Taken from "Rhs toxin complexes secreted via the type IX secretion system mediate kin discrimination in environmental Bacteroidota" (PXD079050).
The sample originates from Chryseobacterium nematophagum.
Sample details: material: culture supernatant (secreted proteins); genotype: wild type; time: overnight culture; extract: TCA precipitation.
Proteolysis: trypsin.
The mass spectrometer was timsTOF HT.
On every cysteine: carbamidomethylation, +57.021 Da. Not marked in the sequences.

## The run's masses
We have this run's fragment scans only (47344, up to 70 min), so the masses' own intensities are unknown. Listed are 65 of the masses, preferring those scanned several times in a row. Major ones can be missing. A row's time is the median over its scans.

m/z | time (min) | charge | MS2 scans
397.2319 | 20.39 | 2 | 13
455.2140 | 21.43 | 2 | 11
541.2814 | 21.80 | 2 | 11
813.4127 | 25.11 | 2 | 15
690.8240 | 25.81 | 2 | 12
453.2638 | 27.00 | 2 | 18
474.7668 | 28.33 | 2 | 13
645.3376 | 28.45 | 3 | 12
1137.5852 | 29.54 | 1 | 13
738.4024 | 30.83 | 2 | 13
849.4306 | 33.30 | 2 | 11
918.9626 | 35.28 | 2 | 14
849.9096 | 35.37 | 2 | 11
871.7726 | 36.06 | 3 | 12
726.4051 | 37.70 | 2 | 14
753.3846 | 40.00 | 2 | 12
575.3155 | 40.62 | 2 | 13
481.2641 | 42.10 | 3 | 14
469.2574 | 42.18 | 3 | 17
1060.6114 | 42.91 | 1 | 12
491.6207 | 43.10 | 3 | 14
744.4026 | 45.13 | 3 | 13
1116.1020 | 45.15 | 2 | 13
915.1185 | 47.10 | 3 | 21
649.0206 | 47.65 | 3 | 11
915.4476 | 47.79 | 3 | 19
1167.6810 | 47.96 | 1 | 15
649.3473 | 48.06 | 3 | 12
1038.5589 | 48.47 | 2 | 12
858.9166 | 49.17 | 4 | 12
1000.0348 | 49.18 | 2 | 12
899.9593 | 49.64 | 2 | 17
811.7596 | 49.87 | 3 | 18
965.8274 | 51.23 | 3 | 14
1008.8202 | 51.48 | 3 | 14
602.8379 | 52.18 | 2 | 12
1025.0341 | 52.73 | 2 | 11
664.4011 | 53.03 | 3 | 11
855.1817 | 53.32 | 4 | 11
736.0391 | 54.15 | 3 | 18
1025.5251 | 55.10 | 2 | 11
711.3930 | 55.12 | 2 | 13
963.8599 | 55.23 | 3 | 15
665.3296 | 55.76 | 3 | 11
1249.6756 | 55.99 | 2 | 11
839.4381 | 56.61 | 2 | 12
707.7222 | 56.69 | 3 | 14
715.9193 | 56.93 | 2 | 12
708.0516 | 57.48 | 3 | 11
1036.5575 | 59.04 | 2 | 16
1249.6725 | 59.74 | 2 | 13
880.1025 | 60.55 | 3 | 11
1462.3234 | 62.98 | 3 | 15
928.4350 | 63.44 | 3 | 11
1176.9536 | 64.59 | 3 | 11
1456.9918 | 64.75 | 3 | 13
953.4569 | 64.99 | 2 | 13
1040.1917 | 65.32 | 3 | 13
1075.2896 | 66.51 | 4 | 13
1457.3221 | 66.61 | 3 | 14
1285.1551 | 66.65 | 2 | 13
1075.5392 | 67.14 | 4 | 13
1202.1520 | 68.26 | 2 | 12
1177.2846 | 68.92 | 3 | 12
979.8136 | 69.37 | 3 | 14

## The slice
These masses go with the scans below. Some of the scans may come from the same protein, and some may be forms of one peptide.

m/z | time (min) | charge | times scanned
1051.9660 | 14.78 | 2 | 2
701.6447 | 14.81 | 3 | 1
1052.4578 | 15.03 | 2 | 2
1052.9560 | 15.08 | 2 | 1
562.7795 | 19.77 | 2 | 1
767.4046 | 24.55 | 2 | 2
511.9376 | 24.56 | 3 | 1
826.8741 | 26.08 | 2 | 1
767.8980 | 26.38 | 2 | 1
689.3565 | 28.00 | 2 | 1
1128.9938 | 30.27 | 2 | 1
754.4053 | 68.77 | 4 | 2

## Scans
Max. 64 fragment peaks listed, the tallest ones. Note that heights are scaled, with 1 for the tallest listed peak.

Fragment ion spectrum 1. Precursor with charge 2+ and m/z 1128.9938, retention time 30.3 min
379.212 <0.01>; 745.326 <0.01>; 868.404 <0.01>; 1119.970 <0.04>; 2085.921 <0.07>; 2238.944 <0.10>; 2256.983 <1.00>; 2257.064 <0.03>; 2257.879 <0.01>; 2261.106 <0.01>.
Possible peptides:
1. GNPSGGFQNNTNNSGFNNGGFR	0.60
From: Translation initiation factor IF-2 (D1632_09330, A0A3M7LAM7), if the peptide is right
Peaks accounted for:
379.212  y3
868.404  y8
2085.921  y20
745.326  b8
1119.970  parent-H2O²⁺
2256.983  parent

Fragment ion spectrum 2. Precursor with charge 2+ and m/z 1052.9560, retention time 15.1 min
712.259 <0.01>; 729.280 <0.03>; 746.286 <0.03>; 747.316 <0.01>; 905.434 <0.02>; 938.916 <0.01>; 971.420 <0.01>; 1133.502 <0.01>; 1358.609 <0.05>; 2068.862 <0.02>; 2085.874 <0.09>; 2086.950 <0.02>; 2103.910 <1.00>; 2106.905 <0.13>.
Possible peptides:
1. NNTSNSQPQNN[+0.9840]SNQQQSGR as its M+1 isotope	0.40
From: Translation initiation factor IF-2 (D1632_09330, A0A3M7LAM7), if the peptide is right
Peaks accounted for:
1133.502  y10
1358.609  y12
971.420  b9
729.280  b7-NH3
2103.910  parent

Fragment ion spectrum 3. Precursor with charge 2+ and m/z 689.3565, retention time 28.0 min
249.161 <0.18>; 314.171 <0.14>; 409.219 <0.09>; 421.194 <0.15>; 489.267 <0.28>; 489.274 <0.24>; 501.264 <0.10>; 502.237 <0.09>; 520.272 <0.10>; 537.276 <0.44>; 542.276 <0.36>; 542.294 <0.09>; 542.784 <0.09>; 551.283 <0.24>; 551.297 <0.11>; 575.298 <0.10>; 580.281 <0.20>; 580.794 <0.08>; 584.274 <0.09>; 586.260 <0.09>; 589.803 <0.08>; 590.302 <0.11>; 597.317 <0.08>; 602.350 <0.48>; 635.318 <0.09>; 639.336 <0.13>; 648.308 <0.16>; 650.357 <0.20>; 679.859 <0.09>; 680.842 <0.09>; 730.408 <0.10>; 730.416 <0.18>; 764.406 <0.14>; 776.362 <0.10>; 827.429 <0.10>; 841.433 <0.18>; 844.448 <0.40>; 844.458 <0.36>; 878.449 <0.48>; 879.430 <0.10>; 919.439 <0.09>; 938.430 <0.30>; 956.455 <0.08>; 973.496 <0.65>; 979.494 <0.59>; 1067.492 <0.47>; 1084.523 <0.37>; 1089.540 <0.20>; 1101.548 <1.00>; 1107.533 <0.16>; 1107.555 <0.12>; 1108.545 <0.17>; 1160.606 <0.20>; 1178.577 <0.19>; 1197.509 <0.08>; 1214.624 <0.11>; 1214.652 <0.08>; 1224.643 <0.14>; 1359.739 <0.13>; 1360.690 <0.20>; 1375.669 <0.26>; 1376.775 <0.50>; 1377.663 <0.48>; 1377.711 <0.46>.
Possible peptides:
1. YIQENQLENVK	0.99
From: Glucokinase (D1632_13965, A0A3M7LAY5)
Peaks accounted for:
489.267  y4
602.350  y5
730.408  y6
844.448  y7
973.496  y8
1101.548  y9
551.283  y9²⁺
1214.624  y10
648.308  b5
776.362  b6
827.429  y7-NH3
956.455  y8-NH3
1084.523  y9-NH3
542.276  y9-H2O²⁺
249.161  a2
680.842  parent-NH3²⁺
Further peaks fit a co-eluting peptide: SLAQTNNIQAYR (2+), giving y3 409.219, b5 501.264, y4 537.276, y5 650.357, y6 764.406, y7 878.449, y8 979.494, y9 1107.555

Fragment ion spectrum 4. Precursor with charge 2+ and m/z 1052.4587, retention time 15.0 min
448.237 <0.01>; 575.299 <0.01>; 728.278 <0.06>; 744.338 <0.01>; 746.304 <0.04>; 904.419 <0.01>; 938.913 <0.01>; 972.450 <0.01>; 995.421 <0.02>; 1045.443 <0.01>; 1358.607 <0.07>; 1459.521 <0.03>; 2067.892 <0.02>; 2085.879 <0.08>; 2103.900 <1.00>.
Possible peptides:
1. NNTSNSQPQ[+0.9840]NNSNQQQSGR	0.20
2. NNTSNSQPQNN[+0.9840]SNQQQSGR	0.20
3. NNTSNSQPQN[+0.9840]NSNQQQSGR	0.15
Positional isomers that this scan does not fully resolve.
From: Translation initiation factor IF-2 (D1632_09330, A0A3M7LAM7), if the peptide is right
Peaks accounted for (first sequence):
575.299  y5
904.419  y8
1358.607  y12
995.421  y18²⁺
746.304  b7
2103.900  parent

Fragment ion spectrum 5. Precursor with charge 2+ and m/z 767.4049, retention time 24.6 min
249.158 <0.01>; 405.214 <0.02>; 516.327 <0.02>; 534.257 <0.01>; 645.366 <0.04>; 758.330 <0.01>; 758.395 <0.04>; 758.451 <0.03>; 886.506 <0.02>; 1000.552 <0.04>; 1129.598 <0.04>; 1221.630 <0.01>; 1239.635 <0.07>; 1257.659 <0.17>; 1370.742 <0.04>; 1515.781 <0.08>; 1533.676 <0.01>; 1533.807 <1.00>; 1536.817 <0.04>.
Compared with scan 3, this peptide measures about 156.10 Da heavier. Shifted by that mass: that scan's y4 to 645.366 (y5 here), y5 to 758.451 (y6 here), y6 to 886.506 (y7 here), y7 to 1000.552 (y8 here), y8 to 1129.598 (y9 here).
Possible peptides:
1. YIQENQLENVKR	0.99
From: Glucokinase (D1632_13965, A0A3M7LAY5)
Peaks accounted for:
516.327  y4
645.366  y5
758.451  y6
886.506  y7
1000.552  y8
1129.598  y9
1257.659  y10
1370.742  y11
405.214  b3
534.257  b4
1239.635  y10-H2O
249.158  a2
758.395  parent-H2O²⁺
1533.807  parent

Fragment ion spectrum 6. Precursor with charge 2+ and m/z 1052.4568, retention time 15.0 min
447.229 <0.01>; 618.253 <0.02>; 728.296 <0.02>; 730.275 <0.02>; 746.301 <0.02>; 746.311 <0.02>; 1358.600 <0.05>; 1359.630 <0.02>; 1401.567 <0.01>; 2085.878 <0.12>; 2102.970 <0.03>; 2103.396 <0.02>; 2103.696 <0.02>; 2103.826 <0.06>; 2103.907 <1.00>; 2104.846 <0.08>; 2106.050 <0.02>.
Possible peptides:
1. NNTSNSQPQNNSN[+0.9840]QQQSGR	0.20
2. NNTSNSQPQ[+0.9840]NNSNQQQSGR	0.15
3. NNTSNSQPQNN[+0.9840]SNQQQSGR	0.10
4. NNTSNSQPQN[+0.9840]NSNQQQSGR	0.10
Positional isomers that this scan does not fully resolve.
From: Translation initiation factor IF-2 (D1632_09330, A0A3M7LAM7), if the peptide is right
Peaks accounted for (first sequence):
447.229  y4
1358.600  y12
618.253  b6
746.311  b7
1401.567  b13
728.296  b7-H2O
2103.907  parent

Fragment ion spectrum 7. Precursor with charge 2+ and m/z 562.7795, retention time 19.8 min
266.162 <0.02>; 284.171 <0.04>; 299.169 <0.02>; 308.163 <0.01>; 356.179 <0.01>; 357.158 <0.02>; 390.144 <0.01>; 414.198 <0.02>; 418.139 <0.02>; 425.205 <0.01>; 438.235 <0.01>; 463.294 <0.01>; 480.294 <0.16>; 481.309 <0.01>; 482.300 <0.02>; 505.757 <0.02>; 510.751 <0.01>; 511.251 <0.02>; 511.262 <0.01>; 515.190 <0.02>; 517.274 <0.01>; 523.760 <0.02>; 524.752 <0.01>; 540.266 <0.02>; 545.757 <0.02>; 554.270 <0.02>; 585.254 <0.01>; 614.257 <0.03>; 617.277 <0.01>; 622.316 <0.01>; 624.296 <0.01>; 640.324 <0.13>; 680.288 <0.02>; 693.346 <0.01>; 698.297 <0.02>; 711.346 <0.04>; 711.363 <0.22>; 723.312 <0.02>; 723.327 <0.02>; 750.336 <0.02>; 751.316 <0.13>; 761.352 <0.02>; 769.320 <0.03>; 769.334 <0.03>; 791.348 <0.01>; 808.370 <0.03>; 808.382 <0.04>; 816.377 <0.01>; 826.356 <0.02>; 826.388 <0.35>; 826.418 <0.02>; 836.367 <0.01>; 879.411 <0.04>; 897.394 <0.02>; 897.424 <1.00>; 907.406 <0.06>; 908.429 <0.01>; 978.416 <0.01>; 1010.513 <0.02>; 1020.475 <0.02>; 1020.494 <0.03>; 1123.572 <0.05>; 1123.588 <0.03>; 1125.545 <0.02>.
Possible peptides:
1. NIADACPVHK	0.99
From: OsmC family peroxiredoxin (D1632_15315, A0A3M7LA79)
Peaks accounted for:
284.171  y2
480.294  y4
640.324  y5
711.363  y6
356.179  y6²⁺
826.388  y7
897.424  y8
1010.513  y9
505.757  y9²⁺
299.169  b3
414.198  b4
266.162  y2-H2O
808.382  y7-H2O
879.411  y8-H2O
554.270  parent-NH3²⁺
357.158  int(CPV)
418.139  int(ADAC)

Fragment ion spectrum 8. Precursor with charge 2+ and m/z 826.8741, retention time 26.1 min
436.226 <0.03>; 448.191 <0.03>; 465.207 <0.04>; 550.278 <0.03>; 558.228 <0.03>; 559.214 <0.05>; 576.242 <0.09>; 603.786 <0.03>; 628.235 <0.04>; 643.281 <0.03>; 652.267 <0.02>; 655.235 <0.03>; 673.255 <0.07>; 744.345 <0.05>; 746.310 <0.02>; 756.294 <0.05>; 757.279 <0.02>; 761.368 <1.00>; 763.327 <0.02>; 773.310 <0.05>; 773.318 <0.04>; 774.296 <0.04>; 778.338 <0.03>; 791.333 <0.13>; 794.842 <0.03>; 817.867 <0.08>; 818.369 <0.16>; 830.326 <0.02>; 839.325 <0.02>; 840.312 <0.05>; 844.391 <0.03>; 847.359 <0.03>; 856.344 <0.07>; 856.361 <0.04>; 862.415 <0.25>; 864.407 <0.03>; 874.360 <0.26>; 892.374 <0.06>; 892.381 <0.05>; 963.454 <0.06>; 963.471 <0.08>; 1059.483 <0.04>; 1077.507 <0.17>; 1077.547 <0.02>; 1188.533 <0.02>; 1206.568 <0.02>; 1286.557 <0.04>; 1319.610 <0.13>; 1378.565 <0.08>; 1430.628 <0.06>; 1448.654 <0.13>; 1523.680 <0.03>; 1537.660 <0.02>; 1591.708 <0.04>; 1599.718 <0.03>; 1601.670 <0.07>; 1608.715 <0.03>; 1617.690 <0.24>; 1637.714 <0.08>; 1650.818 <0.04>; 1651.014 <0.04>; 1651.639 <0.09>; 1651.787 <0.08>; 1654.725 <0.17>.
Possible peptides:
1. GFENQNTTPNNGGFR	0.99
From: Translation initiation factor IF-2 (D1632_09330, A0A3M7LAM7)
Peaks accounted for:
436.226  y4
550.278  y5
761.368  y7
862.415  y8
963.471  y9
1077.507  y10
1319.610  y12
1448.654  y13
576.242  b5
791.333  b7
892.381  b8
744.345  y7-NH3
1188.533  y11-NH3
1430.628  y13-H2O
558.228  b5-H2O
559.214  b5-NH3
673.255  b6-NH3
773.318  b7-H2O
774.296  b7-NH3
874.360  b8-H2O
817.867  parent-H2O²⁺
818.369  parent-NH3²⁺

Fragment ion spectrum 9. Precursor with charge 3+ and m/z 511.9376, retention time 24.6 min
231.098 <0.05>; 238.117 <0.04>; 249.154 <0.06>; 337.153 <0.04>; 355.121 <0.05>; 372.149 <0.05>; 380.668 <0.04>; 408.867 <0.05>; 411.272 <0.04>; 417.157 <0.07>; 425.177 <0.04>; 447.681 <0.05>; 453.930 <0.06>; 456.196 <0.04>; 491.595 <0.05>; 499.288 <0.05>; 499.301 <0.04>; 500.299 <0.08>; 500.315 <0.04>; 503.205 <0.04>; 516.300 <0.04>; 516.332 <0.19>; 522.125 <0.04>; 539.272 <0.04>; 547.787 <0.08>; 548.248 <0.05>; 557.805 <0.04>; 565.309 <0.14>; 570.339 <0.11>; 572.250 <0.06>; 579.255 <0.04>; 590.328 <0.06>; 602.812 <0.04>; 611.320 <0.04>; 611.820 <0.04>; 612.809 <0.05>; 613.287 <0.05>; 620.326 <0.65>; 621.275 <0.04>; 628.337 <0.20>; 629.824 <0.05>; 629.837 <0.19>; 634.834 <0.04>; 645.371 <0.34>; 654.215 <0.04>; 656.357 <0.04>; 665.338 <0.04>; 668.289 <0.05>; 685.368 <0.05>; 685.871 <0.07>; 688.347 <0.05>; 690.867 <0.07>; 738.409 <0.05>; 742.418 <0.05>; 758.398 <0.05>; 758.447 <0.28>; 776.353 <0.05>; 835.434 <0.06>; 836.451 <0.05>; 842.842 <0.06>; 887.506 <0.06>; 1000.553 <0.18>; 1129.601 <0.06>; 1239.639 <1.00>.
The same neutral mass as scan 5, in a different charge state and at about the same time. Recurring here: scan 5's y4, y5, y6, y8 and y9.
Possible peptides:
1. YIQENQLENVKR	0.99
From: Glucokinase (D1632_13965, A0A3M7LAY5)
Peaks accounted for:
516.332  y4
645.371  y5
758.447  y6
1000.553  y8
1129.601  y9
565.309  y9²⁺
685.871  y11²⁺
776.353  b6
499.301  y4-NH3
628.337  y5-NH3
1239.639  y10-H2O
620.326  y10-H2O²⁺
372.149  int(QEN)

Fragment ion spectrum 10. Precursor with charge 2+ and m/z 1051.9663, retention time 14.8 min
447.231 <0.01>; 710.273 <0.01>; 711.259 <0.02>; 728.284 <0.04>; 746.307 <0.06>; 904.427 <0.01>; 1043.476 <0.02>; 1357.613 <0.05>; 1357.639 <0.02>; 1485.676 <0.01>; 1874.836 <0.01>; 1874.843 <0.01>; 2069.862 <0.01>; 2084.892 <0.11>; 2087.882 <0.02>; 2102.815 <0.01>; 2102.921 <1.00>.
Possible peptides:
1. NNTSNSQPQNNSNQQQSGR	0.90
From: Translation initiation factor IF-2 (D1632_09330, A0A3M7LAM7)
Peaks accounted for:
447.231  y4
904.427  y8
1357.613  y12
1485.676  y13
1874.836  y17
746.307  b7
2102.921  parent

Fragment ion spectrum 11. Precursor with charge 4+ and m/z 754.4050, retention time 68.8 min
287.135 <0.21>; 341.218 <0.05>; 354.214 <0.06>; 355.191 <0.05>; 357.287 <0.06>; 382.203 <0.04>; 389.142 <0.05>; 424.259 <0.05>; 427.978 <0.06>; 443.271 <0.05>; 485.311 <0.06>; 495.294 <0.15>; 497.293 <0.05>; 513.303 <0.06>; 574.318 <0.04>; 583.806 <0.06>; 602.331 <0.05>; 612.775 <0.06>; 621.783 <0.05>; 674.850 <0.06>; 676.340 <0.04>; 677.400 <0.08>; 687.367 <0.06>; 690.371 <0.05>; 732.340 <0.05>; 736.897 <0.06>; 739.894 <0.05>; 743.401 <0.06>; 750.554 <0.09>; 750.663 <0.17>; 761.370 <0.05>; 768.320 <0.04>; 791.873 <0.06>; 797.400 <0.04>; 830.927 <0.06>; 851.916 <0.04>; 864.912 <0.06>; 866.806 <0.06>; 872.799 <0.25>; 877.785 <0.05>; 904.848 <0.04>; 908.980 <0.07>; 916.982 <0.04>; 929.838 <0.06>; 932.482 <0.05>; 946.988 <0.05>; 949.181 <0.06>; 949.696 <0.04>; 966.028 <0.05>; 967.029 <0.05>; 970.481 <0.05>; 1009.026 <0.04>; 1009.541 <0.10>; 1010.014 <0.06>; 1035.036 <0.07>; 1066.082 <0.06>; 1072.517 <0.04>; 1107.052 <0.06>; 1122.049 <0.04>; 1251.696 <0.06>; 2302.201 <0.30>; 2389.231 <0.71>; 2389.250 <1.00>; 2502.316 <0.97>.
Possible peptides:
1. ATGGLLISGDISLILKDYINKDQFYEK	0.60
From: Glucokinase (D1632_13965, A0A3M7LAY5), if the peptide is right
Peaks accounted for:
908.980  y14²⁺
2302.201  y19
2389.231  y20
2502.316  y21
287.135  b4
513.303  b6
495.294  b6-H2O
485.311  a6
341.218  int(GGLL)

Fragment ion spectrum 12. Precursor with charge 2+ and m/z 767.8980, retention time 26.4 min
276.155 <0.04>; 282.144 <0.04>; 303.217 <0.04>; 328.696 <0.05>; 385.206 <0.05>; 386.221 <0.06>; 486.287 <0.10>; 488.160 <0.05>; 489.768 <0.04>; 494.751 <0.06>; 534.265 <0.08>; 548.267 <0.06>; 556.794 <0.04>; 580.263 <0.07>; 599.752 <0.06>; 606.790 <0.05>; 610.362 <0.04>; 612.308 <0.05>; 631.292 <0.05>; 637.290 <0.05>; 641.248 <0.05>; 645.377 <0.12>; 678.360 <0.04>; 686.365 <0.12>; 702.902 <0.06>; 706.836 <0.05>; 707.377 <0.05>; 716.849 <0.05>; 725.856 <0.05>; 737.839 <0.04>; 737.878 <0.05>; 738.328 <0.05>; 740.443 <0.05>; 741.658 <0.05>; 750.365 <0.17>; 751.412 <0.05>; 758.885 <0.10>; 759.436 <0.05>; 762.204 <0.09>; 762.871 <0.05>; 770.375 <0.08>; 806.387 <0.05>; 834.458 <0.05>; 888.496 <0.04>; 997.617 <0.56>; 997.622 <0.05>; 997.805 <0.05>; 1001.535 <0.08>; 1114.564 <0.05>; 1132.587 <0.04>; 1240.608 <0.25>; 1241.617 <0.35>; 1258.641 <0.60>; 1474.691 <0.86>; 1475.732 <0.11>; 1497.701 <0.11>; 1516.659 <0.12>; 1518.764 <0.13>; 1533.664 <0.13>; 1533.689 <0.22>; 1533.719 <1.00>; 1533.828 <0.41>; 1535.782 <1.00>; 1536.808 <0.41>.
Possible peptides:
1. YIQENQ[+0.9840]LENVKR	0.20
2. YIQEN[+0.9840]QLENVKR	0.10
Positional isomers that this scan does not fully resolve.
From: Glucokinase (D1632_13965, A0A3M7LAY5), if the peptide is right
Peaks accounted for (first sequence):
303.217  y2
645.377  y5
1001.535  y8
1258.641  y10
686.365  y11²⁺
534.265  b4
740.443  y6-H2O
556.794  y9-H2O²⁺
1240.608  y10-H2O
1241.617  y10-NH3
758.885  parent-H2O²⁺

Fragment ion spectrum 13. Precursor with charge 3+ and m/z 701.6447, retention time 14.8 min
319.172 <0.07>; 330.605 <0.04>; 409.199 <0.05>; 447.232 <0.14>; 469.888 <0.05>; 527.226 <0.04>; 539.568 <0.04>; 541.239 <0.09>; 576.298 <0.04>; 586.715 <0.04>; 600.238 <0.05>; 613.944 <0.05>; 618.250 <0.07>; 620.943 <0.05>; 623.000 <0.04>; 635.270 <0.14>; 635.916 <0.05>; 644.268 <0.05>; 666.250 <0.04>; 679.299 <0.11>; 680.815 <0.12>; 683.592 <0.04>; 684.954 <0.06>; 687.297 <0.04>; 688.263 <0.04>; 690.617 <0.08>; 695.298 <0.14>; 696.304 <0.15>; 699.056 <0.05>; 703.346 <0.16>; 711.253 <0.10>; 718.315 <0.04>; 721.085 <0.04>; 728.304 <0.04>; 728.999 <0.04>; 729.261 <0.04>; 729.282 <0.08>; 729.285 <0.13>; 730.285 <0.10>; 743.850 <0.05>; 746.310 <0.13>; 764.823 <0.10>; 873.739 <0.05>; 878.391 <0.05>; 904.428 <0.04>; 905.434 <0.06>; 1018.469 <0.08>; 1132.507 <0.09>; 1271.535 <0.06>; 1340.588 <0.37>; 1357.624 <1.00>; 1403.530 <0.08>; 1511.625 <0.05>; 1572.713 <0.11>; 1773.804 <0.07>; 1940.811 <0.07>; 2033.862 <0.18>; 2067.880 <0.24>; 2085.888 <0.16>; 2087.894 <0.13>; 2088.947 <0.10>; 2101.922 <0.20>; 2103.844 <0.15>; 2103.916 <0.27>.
The same neutral mass as scan 10, in a different charge state and at about the same time. The peaks in common include scan 10's b7, y4, y8 and y12.
Possible peptides:
1. NNTSNSQPQNNSNQQQSGR	0.99
From: Translation initiation factor IF-2 (D1632_09330, A0A3M7LAM7)
Peaks accounted for:
319.172  y3
447.232  y4
703.346  y6
409.199  y7²⁺
904.428  y8
1018.469  y9
1132.507  y10
1357.624  y12
1572.713  y14
1773.804  y16
618.250  b6
746.310  b7
1340.588  y12-NH3
878.391  y16-H2O²⁺
600.238  b6-H2O
728.304  b7-H2O
729.282  b7-NH3
1511.625  b14-NH3
718.315  a7
541.239  int(PQNNS)

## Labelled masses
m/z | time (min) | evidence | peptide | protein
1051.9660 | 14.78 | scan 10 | NNTSNSQPQNNSNQQQSGR | Translation initiation factor IF-2 (A0A3M7LAM7)
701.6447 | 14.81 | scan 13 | NNTSNSQPQNNSNQQQSGR | Translation initiation factor IF-2 (A0A3M7LAM7)
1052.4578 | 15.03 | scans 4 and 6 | NNTSNSQPQ[+0.9840]NNSNQQQSGR (only a guess) | Translation initiation factor IF-2 (A0A3M7LAM7), if the peptide is right
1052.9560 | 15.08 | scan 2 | NNTSNSQPQNN[+0.9840]SNQQQSGR as its M+1 isotope (only a guess) | Translation initiation factor IF-2 (A0A3M7LAM7), if the peptide is right
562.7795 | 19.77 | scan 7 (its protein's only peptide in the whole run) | NIADACPVHK | OsmC family peroxiredoxin (A0A3M7LA79) (rests on one peptide)
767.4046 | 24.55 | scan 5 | YIQENQLENVKR | Glucokinase (A0A3M7LAY5)
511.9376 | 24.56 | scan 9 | YIQENQLENVKR | Glucokinase (A0A3M7LAY5)
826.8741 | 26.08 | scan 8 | GFENQNTTPNNGGFR | Translation initiation factor IF-2 (A0A3M7LAM7)
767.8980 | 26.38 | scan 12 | YIQENQ[+0.9840]LENVKR (only a guess) | Glucokinase (A0A3M7LAY5), if the peptide is right
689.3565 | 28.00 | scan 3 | YIQENQLENVK | Glucokinase (A0A3M7LAY5)
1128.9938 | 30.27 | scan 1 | GNPSGGFQNNTNNSGFNNGGFR (uncertain) | Translation initiation factor IF-2 (A0A3M7LAM7), if the peptide is right
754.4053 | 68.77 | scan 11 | ATGGLLISGDISLILKDYINKDQFYEK (uncertain) | Glucokinase (A0A3M7LAY5), if the peptide is right

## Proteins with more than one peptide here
- Scans 3, 5 and 9: 2 peptides of Glucokinase (D1632_13965, A0A3M7LAY5). These scans cover residues 69-80 of its 351 residues. Scans 11 and 12 may belong here too.
- Scans 8, 10 and 13: 2 peptides of Translation initiation factor IF-2 (D1632_09330, A0A3M7LAM7). These scans cover residues 170-184 and 218-236 of its 239 residues. Scans 1, 2, 4 and 6 may belong here too.